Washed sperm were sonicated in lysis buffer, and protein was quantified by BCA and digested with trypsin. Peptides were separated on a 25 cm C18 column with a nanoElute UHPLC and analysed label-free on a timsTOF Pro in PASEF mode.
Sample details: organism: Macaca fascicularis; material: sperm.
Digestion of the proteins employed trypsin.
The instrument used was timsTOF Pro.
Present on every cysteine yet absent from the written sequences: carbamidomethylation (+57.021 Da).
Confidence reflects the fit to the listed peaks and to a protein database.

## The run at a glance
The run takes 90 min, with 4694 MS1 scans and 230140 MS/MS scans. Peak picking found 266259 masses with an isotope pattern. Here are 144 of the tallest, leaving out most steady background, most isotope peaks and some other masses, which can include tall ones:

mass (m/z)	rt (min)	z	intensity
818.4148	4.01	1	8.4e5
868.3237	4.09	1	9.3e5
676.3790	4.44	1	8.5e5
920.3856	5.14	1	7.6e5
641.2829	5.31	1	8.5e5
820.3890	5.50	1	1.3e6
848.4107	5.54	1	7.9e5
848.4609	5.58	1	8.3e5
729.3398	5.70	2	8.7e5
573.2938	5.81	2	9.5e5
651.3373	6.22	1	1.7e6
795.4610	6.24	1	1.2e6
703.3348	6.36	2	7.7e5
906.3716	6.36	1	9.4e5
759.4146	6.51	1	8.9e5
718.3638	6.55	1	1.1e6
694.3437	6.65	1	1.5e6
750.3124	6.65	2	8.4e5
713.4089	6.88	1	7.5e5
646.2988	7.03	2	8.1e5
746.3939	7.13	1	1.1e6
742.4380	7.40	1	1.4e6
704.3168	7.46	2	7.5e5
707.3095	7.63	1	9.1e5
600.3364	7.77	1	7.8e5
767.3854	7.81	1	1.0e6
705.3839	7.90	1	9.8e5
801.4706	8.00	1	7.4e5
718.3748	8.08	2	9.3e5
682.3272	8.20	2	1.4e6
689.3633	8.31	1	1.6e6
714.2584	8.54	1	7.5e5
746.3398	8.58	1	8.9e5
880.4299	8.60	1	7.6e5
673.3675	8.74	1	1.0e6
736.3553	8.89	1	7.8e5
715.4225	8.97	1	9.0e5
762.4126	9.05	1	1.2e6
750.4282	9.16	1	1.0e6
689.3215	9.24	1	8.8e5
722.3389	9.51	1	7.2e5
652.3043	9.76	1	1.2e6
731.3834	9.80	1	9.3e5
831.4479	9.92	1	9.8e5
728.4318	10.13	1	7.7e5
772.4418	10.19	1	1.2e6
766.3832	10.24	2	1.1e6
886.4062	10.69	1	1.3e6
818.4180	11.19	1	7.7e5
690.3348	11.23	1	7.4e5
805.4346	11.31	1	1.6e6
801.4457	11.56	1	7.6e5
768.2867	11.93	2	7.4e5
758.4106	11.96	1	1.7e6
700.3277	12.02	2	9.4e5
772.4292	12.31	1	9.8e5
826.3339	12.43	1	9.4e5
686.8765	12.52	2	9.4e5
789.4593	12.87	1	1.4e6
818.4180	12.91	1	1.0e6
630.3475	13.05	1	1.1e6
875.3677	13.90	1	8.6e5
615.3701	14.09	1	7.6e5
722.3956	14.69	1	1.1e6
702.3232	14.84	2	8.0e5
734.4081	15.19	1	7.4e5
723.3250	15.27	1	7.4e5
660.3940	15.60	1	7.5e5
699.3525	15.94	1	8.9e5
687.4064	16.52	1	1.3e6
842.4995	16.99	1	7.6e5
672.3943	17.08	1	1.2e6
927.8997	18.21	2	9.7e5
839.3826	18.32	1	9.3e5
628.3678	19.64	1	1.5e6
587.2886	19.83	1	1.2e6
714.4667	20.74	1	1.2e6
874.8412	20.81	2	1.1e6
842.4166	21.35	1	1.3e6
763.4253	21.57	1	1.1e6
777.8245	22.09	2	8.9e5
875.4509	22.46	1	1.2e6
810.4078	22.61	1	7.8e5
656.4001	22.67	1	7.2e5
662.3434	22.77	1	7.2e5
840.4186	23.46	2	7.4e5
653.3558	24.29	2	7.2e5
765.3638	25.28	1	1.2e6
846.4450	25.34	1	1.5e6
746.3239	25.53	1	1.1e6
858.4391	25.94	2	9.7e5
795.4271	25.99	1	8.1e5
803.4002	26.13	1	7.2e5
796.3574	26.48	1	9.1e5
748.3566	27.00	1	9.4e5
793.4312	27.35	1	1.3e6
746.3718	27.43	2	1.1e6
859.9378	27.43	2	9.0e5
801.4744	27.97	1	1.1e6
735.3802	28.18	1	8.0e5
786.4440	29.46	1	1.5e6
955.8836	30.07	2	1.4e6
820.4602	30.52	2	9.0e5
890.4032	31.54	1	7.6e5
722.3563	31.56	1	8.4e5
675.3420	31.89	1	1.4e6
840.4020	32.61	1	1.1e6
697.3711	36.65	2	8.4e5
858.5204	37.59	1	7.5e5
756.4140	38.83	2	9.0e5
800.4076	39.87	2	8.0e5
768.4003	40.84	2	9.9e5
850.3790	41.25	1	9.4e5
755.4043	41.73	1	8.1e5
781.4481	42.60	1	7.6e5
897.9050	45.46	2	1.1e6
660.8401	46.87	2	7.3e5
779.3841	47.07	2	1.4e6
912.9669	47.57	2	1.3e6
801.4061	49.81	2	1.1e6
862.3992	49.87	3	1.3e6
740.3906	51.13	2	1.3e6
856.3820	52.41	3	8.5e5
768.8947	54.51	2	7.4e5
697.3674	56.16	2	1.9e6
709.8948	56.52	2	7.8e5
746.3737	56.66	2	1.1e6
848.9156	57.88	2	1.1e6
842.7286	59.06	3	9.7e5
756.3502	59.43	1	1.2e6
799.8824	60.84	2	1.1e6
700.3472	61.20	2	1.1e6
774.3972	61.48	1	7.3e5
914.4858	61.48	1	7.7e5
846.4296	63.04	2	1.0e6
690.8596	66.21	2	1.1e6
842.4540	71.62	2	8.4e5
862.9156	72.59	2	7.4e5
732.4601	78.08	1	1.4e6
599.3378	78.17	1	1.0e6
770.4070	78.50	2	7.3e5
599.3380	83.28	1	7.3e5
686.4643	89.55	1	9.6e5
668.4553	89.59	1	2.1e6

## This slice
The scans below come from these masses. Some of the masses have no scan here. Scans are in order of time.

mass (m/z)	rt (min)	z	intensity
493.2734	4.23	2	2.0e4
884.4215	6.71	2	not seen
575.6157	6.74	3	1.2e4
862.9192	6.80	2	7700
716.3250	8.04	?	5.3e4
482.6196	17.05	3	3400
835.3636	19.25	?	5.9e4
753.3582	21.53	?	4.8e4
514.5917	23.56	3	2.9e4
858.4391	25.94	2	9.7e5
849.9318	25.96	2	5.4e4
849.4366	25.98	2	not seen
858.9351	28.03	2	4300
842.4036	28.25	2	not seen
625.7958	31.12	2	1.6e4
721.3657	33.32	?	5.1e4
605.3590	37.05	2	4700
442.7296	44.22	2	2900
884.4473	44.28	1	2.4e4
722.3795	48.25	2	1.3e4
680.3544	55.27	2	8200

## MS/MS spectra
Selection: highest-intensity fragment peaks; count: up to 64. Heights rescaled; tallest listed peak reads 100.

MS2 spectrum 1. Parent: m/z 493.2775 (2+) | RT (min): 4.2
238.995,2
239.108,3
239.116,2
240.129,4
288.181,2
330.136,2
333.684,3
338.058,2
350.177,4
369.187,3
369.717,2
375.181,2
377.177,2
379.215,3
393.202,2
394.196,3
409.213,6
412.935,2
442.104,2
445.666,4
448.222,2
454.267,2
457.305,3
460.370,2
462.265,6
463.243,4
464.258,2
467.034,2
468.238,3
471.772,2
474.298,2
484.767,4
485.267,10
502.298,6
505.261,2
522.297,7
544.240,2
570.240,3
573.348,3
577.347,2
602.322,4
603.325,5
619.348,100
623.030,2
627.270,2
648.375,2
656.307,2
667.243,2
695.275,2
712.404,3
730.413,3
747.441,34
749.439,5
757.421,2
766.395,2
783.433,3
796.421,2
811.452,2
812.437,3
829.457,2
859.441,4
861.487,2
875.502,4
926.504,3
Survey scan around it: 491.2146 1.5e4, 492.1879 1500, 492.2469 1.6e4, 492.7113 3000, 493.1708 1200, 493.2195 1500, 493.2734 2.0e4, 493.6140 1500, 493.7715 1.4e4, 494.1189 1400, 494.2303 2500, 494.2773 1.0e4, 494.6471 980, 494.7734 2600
Candidates, best first: unidentified

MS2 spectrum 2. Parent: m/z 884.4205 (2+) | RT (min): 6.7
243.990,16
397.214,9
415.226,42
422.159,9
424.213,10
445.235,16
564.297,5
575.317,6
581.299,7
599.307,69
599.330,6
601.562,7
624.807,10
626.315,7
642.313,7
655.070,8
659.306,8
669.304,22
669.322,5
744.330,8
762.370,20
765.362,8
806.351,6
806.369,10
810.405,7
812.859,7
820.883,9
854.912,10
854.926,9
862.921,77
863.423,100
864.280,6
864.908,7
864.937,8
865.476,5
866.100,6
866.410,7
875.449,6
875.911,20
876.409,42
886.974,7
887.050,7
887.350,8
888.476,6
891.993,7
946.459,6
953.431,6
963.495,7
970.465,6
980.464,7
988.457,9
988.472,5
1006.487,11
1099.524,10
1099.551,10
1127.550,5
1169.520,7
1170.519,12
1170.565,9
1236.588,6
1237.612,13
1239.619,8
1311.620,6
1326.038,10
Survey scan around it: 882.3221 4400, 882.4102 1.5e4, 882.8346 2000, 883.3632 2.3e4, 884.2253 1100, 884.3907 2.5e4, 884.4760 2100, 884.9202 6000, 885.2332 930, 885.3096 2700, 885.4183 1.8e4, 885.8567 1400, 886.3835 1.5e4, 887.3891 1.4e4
Candidates, best first:
1. SK[+43.0058]CLHHSIYPSPGNK | probable, 85%
2. anything else | outside chance, 15%
Explained peaks:
y6 599.307
y4 415.226
y7 762.370
parent-NH3^2 875.911
b8 1006.487
y10 1099.551
b10-H2O^2 624.807
b6 806.369
y4-H2O 397.214
y6-H2O 581.299
b9 1169.520
y8 875.449
y11 1236.588
b5 669.322
b8-H2O 988.472

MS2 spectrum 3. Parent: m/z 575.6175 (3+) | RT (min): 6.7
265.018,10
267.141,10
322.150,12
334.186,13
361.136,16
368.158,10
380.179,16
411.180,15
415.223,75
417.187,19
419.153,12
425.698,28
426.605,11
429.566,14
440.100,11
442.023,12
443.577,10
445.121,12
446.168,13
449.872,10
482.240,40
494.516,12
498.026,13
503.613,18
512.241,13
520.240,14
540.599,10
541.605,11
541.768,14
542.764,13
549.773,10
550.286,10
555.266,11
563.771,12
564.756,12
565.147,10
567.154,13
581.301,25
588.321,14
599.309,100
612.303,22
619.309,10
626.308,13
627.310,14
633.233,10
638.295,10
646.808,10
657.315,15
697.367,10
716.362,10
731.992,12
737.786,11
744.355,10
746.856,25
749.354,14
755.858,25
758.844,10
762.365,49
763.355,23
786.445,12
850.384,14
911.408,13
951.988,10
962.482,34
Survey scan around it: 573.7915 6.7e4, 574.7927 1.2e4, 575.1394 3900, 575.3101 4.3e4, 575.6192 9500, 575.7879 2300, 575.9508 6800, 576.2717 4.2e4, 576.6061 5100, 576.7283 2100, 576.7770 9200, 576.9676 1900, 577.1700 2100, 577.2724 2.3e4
Relative to scan 2, the neutral mass is about 43.00 Da lighter. Shared peaks include that scan's y4, y6 and y7. Shifted by that mass: scan 2's b6 to 763.355.
Candidates, best first:
1. SKCLHHSIYPSPGNK | secure, 99%
Explained peaks:
y6 599.309
y4 415.223
y7 762.365
b8^2 482.240
y9 962.482
b7^2 425.698
y6-H2O 581.301
y13-NH3^2 746.856
b6 763.355
b10^2 612.303
b7-NH3^2 417.187
internal-CLH 411.180
y10-NH3^2 541.768
b7 850.384
b5 626.308
b9^2 563.771
b9-NH3^2 555.266
y7-H2O 744.355
y10^2 550.286
b11-H2O^2 646.808

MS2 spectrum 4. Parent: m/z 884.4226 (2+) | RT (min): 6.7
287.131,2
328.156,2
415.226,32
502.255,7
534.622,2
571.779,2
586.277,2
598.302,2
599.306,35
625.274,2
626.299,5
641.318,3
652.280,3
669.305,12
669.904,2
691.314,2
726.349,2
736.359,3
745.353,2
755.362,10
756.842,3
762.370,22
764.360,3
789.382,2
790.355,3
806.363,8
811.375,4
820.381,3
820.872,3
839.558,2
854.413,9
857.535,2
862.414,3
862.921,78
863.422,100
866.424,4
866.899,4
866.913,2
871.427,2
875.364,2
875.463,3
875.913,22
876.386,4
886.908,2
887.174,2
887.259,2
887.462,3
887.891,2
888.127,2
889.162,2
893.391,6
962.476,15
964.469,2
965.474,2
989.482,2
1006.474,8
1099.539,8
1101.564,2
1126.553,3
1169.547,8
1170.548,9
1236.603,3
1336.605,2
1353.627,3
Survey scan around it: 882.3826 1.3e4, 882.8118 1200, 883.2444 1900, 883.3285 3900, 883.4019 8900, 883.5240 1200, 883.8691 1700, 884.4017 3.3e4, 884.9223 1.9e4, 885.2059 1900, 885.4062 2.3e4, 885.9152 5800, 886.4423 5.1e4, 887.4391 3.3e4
The same precursor as scan 2 and at about the same time. Recurring here: that scan's b8, b9, y4, y6, y7, y8, y10 and y11.
Candidates, best first:
1. SK[+43.0058]CLHHSIYPSPGNK | probable, 85%
2. [+43.0058]-SKCLHHSIYPSPGNK | outside chance, 5%
Explained peaks (first sequence):
y6 599.306
y4 415.226
y7 762.370
parent-NH3^2 875.913
y9 962.476
b5 669.305
y13^2 755.362
b9 isotope 1170.548
b9 1169.547
b8 1006.474
b6 806.363
y10 1099.539
y5 502.255
b7 893.391
b14^2 811.375
b7-NH3 876.386
y11 1236.603
b5-NH3 652.280
b11 1353.627
y8 875.463
b11-NH3 1336.605
b10-NH3^2 625.274
y7-NH3 745.353

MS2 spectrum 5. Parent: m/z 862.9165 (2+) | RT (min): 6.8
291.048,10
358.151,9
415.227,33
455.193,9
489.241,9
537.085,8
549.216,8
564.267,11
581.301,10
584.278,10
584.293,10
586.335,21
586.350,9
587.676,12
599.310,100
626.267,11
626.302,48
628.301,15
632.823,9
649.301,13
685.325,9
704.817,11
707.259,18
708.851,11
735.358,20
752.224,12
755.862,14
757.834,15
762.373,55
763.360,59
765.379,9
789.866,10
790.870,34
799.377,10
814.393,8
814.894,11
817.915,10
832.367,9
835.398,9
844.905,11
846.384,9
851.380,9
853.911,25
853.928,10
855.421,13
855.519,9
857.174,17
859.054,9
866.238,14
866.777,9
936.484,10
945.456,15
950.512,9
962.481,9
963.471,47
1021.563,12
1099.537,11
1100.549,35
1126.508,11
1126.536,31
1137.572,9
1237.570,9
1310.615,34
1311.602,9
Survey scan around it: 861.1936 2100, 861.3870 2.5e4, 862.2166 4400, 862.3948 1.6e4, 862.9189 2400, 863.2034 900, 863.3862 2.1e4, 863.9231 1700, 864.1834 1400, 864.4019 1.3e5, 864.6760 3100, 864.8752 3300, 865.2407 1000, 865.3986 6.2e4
Same neutral mass as scan 3, in a different charge state and at about the same time. Recurring here: that scan's b5, b6, y4, y6, y7 and y9.
Candidates, best first:
1. SKCLHHSIYPSPGNK | secure, 99%
Explained peaks:
y6 599.310
b6 763.360
y7 762.373
b5 626.302
b8 963.471
b11 1310.615
y4 415.227
b9 1126.536
b8-H2O 945.456
y10 1099.537
parent-H2O^2 853.928
b14^2 789.866
y6-H2O 581.301
b4 489.241
b7-H2O 832.367
y9 962.481
b3-H2O 358.151

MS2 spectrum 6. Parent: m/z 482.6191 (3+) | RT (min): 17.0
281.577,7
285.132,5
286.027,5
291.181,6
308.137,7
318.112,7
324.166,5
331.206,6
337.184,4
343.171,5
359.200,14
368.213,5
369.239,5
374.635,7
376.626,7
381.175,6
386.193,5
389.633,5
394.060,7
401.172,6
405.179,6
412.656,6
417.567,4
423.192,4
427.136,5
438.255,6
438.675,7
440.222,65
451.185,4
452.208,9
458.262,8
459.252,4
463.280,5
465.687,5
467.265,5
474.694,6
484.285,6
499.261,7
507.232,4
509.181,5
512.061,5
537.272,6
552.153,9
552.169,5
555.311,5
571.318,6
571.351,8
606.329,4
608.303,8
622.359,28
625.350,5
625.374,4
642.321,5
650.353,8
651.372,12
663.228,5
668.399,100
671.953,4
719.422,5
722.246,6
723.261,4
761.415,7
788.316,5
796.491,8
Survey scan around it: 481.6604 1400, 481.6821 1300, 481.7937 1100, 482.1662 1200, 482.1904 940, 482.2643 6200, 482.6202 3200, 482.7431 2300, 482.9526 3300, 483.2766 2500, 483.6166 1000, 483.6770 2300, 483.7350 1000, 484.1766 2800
Candidates, best first:
1. RPADPLKPLVPSR | secure, 99%
Explained peaks:
y6 668.399
b4 440.222
a6 622.359
y3 359.200
y6-NH3 651.372
b6 650.353
y7 796.491
y4 458.262
y5 571.351
b7-NH3 761.415
b5 537.272
b8^2 438.255
internal-PADP 381.175
b4-NH3 423.192

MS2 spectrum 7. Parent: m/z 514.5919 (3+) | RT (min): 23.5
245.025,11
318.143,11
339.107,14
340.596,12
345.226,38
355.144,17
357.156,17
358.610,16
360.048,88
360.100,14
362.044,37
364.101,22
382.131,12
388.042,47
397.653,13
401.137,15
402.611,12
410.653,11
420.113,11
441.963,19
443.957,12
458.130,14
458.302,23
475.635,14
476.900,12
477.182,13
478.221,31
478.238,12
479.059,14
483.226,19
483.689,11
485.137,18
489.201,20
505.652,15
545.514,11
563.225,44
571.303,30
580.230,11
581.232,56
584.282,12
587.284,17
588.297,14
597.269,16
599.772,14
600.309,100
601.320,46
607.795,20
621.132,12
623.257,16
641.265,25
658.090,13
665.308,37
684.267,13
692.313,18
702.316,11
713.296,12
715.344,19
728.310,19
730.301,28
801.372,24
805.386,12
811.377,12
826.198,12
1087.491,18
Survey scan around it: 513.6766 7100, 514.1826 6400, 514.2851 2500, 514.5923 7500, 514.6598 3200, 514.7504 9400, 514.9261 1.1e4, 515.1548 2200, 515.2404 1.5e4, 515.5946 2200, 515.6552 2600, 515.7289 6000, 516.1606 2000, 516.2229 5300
Candidates, best first:
1. IVDKDFSHPQMPK | favoured, 65%
2. anything else | outside chance, 35%
Explained peaks:
y5 600.309
y11^2 665.308
b5 571.303
y10^2 607.795
y12^3 476.900
b10^2 584.282

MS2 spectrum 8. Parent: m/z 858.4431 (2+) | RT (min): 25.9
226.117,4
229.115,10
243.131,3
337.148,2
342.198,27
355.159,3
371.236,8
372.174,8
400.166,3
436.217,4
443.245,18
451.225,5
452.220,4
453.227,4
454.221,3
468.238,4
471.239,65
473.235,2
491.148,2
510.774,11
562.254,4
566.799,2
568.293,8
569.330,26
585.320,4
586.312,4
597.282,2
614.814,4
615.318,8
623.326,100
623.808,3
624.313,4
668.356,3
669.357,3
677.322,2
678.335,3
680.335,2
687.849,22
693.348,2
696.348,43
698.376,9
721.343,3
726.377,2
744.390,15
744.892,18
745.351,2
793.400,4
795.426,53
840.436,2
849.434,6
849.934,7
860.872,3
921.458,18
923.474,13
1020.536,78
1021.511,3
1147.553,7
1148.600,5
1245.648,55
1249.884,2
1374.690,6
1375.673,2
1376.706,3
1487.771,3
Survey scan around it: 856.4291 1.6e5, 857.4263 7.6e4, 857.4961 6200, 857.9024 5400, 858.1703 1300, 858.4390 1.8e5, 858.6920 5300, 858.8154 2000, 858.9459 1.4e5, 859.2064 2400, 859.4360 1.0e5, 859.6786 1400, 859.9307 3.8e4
Candidates, best first:
1. VEIEPQPQPEPTPVR | secure, 99%
Explained peaks:
y11^2 623.326
y9 1020.536
b4 471.239
y11 1245.648
y7 795.426
b6 696.348
b3 342.198
y5 569.330
y12^2 687.849
b8 921.458
a4 443.245
y13^2 isotope 744.892
y13^2 744.390
y9^2 510.774
b2 229.115
y6 698.376
y3 371.236
internal-EIE 372.174
b5 568.293
parent-NH3^2 849.934
b10 1147.553
y12 1374.690
parent-H2O^2 849.434
internal-PQPQ 451.225
y10 1148.600
b4-H2O 453.227
b7 793.400
internal-IEPQ 468.238
y11-NH3^2 614.814
internal-PQ 226.117
internal-EPQ 355.159
internal-EI 243.131
y13 1487.771
b6-H2O 678.335
a6 668.356
internal-PQPQPE 677.322
internal-EPQ-H2O 337.148

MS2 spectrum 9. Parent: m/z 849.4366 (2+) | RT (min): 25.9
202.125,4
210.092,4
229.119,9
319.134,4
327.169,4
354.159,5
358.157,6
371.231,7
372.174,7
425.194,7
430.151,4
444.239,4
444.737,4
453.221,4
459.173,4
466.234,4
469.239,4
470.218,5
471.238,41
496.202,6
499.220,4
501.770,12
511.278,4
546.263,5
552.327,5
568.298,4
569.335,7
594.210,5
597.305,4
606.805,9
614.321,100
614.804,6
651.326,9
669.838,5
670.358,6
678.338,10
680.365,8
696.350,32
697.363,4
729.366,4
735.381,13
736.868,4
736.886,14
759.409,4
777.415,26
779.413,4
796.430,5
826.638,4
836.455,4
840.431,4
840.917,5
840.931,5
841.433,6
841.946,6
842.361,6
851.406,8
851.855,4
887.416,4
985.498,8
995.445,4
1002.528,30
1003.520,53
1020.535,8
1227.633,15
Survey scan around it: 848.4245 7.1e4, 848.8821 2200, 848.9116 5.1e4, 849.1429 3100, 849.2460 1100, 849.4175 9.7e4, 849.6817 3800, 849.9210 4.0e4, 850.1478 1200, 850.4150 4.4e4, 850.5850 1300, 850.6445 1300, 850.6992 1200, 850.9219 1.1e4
Against scan 8, this peptide measures about 18.01 Da lighter. Shared peaks include scan 8's b2, b4, b5, b6, y3 and y5. Moved by the same mass, divided by the ion's charge: scan 8's y6 to 680.365, y7 to 777.415, y9 to 1002.528, y9^2 to 501.770, y11 to 1227.633.
Candidates, best first:
1. VEIEPQPQPE[-18.0106]PTPVR | probable, 85%
2. anything else | outside chance, 15%
Explained peaks:
y11^2 614.321
b4 471.238
b6 696.350
y9 1002.528
y7 777.415
y11 1227.633
y13^2 735.381
y9^2 501.770
b6-H2O 678.338
b2 229.119
y6 680.365
y9-NH3 985.498
y3 371.231
internal-EIE 372.174
y5 569.335
parent-NH3^2 isotope 841.433
y12-H2O^2 669.838
parent-NH3^2 840.931
y7-H2O 759.409
b5 568.298
y8-NH3^2 444.737
parent-H2O^2 840.431
y8-H2O^2 444.239

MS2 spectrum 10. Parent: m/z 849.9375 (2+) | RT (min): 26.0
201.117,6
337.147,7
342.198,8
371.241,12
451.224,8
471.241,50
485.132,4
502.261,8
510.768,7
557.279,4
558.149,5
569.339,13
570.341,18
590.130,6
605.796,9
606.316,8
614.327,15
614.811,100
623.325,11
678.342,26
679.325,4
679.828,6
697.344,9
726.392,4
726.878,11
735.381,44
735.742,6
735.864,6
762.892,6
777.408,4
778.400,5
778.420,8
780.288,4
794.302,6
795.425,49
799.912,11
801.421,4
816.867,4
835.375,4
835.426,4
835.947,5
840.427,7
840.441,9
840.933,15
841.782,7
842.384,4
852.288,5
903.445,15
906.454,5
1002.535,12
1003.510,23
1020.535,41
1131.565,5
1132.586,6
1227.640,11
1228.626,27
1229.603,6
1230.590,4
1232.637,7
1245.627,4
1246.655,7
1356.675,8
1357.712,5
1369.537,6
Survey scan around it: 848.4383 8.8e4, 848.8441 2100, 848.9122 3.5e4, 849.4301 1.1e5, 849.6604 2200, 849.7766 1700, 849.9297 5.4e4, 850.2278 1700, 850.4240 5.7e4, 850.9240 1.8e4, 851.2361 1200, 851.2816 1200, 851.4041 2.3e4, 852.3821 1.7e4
Candidates, best first: unidentified

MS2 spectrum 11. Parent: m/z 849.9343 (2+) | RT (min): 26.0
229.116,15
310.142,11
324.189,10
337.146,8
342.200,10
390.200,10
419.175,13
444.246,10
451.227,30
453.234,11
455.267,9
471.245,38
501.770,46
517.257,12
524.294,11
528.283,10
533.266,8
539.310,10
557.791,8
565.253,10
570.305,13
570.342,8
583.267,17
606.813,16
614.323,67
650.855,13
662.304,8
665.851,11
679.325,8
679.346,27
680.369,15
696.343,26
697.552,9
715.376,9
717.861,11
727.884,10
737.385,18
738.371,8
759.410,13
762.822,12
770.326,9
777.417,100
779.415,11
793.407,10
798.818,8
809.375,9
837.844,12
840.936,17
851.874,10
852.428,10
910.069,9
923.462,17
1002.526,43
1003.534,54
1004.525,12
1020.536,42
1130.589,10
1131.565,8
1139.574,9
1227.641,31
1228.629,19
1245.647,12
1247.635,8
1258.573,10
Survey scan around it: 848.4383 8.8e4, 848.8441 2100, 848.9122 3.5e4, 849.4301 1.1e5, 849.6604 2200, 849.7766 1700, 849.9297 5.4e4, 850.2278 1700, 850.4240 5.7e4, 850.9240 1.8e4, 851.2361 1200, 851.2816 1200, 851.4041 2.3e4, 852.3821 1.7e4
Candidates, best first:
1. VEIEPQ[-17.0265]PQPEPTPVR | outside chance, 30%
2. VEIEPQPQ[-17.0265]PEPTPVR | outside chance, 10%
3. anything else | uncertain, 60%
Explained peaks (first sequence):
y7-H2O 777.417
y9-NH3 1003.534
y9-H2O^2 501.770
y9-H2O 1002.526
y9 1020.536
b4 471.245
y12^2 679.346
y11 1228.629
parent-H2O^2 840.936
b2 229.116
y6-H2O 680.369
b4-H2O 453.234
b3-H2O 324.189
b3 342.200
y4-NH3 455.267
b6-NH3 662.304
internal-Q[-17.0265]PQ 337.146
y10 1131.565
b6 679.325

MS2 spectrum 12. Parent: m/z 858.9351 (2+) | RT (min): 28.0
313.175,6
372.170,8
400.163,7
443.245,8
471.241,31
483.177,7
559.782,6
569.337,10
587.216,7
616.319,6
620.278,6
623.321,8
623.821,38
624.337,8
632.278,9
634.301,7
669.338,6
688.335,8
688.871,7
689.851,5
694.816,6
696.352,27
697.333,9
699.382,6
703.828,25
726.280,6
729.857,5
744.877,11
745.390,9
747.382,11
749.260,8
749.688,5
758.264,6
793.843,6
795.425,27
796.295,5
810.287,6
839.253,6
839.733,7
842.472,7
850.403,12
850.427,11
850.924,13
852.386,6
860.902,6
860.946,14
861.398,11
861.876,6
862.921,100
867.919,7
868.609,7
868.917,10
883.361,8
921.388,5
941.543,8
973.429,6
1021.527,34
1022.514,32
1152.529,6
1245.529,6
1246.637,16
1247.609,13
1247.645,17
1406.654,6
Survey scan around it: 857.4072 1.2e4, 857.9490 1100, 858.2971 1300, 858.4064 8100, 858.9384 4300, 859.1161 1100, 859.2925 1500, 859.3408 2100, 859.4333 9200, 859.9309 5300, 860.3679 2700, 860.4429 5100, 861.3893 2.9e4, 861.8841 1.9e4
Against scan 8, this peptide measures about 0.98 Da heavier. Recurring here: scan 8's b4, b6, y5 and y7. Shifted by that mass, divided by the ion's charge: scan 8's y9 to 1021.527, y11 to 1246.637, y11^2 to 623.821, y12^2 to 688.335, y13^2 to 744.877.
Candidates, best first:
1. VEIEPQPQ[+0.9840]PEPTPVR | probable, 85%
2. anything else | outside chance, 15%
Explained peaks:
y11^2 623.821
y9 1021.527
b4 471.241
b6 696.352
y7 795.425
y11 isotope 1247.645
y11 1246.637
parent-NH3^2 isotope 850.924
parent-NH3^2 850.427
y13^2 744.877
y5 569.337
a4 443.245
y12^2 688.335

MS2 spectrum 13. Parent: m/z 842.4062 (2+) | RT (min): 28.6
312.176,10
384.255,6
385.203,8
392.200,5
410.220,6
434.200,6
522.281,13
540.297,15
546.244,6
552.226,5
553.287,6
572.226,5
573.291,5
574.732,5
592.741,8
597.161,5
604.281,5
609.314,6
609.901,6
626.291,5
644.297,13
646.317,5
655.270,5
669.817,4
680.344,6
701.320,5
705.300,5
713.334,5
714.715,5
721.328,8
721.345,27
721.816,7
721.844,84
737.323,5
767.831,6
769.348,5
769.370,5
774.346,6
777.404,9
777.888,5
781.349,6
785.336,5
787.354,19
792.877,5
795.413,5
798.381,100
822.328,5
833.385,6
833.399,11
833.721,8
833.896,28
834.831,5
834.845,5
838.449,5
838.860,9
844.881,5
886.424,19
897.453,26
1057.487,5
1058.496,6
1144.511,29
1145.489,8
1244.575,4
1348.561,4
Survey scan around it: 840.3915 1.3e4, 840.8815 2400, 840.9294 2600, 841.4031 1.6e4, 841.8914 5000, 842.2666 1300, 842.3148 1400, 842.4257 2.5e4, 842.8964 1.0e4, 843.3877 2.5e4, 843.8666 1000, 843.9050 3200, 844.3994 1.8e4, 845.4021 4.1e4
Candidates, best first: no confident match

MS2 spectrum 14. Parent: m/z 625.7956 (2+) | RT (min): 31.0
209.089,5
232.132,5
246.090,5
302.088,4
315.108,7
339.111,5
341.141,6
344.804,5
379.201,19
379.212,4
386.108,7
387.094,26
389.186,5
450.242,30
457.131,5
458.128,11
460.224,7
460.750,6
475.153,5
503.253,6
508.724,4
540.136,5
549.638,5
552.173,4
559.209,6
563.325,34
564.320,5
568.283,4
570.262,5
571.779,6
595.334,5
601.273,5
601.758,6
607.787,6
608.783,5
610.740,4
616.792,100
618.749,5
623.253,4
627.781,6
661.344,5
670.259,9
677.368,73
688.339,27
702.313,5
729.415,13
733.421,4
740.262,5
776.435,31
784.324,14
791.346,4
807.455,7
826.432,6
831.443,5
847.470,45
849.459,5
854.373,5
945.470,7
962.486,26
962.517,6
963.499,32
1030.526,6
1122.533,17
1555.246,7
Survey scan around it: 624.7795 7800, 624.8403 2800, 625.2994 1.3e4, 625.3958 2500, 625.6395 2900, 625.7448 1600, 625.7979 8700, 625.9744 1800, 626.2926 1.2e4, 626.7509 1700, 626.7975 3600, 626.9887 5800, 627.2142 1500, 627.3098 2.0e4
Candidates, best first:
1. QCDAVNLAFGR | secure, 99%
Explained peaks:
parent-H2O^2 616.792
y6 677.368
y8 847.470
y5 563.325
y7 776.435
y4 450.242
y9 962.486
b3-NH3 387.094
y3 379.201
y10 1122.533
b7-NH3 784.324
b4-NH3 458.128
b6-H2O 670.259
y9-NH3 945.470
b3-H2O 386.108
b8-H2O 854.373
b4 475.153

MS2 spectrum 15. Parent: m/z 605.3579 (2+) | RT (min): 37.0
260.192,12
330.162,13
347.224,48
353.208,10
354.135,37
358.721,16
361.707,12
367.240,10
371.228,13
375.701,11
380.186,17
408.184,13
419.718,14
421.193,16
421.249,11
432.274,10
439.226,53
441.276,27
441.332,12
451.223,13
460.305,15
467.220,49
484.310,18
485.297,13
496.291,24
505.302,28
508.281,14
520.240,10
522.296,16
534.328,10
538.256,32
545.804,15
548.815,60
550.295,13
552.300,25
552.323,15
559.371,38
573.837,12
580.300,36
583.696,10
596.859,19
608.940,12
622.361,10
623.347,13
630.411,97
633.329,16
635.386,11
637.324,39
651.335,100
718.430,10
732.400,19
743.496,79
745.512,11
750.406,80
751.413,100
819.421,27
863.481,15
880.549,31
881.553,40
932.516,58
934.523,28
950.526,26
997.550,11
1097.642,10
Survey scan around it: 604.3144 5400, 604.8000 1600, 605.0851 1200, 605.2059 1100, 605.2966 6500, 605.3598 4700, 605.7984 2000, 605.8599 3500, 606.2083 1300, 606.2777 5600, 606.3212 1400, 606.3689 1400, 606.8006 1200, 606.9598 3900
Candidates, best first:
1. ISEHLAVISIK | secure, 99%
Explained peaks:
b6 651.335
y6 630.411
b7 750.406
y7 743.496
y10^2 548.815
b9-H2O 932.516
a4 439.226
b4 467.220
y3 347.224
y5 559.371
internal-SEH 354.135
b5 580.300
y8 880.549
y9^2 505.302
b9 950.526
y9-H2O^2 496.291
b7-H2O 732.400
internal-EHL 380.186
b6-H2O 633.329
y4 460.305
b8 863.481
internal-EHLA 451.223
a6 623.347
b3 330.162
y2 260.192
b7^2 375.701
internal-HLAV 421.249
y8-NH3^2 432.274

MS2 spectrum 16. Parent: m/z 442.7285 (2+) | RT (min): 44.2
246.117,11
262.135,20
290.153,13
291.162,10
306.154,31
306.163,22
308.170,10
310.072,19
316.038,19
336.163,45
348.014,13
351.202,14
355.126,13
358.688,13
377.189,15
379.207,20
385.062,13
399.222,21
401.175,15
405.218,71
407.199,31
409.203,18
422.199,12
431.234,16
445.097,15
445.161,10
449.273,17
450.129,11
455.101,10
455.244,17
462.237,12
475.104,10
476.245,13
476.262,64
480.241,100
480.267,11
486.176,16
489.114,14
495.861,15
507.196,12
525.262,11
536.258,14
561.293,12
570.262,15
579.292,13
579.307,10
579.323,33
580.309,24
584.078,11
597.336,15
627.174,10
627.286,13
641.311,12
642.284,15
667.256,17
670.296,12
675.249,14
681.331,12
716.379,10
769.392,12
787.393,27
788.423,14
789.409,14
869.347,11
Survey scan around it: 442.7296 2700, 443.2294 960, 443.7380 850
Candidates, best first:
1. PAHVAFDK | probable, 95%
Explained peaks:
y4 480.241
b4 405.218
b5 476.262
b3 306.154
y7 787.393
y2 262.135
internal-AHVA 379.207
y3 409.203
y5^2 290.153
y6^2 358.688
y5-H2O 561.293
y7-H2O 769.392
y4-H2O 462.237
internal-AHV 308.170
y5 579.307
y6 716.379

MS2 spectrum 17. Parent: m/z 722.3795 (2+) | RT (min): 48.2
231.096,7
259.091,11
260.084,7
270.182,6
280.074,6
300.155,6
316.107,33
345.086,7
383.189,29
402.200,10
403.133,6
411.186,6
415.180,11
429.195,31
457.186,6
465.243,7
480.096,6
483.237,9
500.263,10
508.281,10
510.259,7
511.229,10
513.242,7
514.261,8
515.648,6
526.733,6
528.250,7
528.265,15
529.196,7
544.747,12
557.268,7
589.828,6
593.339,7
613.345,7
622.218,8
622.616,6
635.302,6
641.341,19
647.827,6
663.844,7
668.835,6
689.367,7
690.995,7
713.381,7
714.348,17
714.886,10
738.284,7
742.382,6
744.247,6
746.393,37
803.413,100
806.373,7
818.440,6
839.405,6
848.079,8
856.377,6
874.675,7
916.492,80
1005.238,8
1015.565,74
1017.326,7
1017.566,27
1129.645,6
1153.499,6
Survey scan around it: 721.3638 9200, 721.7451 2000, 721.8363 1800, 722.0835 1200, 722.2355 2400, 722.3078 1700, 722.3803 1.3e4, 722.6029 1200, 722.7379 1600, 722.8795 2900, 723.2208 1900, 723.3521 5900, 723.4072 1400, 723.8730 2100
Candidates, best first:
1. EEGIVLGGGCALLR | probable, 90%
Explained peaks:
y8 803.413
y9 916.492
y10 1015.565
y7 746.393
b3 316.107
b4 429.195
b6 641.341
b5 528.265
b2 259.091
y10^2 508.281
y6 689.367
parent-H2O^2 713.381
y12^2 593.339
b5-H2O 510.259
a2 231.096
internal-EGI 300.155
b4-H2O 411.186

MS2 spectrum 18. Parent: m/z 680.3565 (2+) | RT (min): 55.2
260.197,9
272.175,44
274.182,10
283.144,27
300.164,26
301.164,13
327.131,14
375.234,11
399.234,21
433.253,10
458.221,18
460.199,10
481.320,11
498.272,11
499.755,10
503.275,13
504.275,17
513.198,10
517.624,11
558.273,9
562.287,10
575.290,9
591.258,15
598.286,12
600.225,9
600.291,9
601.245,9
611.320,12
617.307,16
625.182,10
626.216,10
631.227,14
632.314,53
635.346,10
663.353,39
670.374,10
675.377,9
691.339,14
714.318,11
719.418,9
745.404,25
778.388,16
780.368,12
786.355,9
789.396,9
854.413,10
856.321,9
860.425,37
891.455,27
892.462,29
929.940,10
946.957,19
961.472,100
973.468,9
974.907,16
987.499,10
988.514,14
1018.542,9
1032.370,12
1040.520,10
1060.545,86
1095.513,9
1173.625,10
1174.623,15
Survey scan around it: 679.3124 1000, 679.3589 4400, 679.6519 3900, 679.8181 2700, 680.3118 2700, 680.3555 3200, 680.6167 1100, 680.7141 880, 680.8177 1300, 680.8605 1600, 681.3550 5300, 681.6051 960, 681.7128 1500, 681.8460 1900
Candidates, best first:
1. WLVTDIEGADLK | secure, 99%
Explained peaks:
y9 961.472
y10 1060.545
y6 632.314
a2 272.175
y8 860.425
b2 300.164
y7 745.404
b3 399.234
y5 503.275
y11 1173.625
y2 260.197

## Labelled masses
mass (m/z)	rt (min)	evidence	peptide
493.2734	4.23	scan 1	unlabelled
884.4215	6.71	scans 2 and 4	SK[+43.0058]CLHHSIYPSPGNK
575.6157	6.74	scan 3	SKCLHHSIYPSPGNK
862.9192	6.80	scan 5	SKCLHHSIYPSPGNK
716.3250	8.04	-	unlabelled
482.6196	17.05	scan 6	RPADPLKPLVPSR
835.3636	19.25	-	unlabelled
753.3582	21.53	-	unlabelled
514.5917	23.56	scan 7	IVDKDFSHPQMPK (uncertain)
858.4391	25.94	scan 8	VEIEPQPQPEPTPVR
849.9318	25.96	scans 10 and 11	VEIEPQ[-17.0265]PQPEPTPVR (only a guess)
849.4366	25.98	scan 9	VEIEPQPQPE[-18.0106]PTPVR
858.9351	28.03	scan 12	VEIEPQPQ[+0.9840]PEPTPVR
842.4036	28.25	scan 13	unlabelled
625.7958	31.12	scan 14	QCDAVNLAFGR
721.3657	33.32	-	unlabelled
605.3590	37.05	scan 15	ISEHLAVISIK
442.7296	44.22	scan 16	PAHVAFDK
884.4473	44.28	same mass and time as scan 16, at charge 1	PAHVAFDK
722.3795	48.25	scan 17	EEGIVLGGGCALLR
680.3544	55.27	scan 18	WLVTDIEGADLK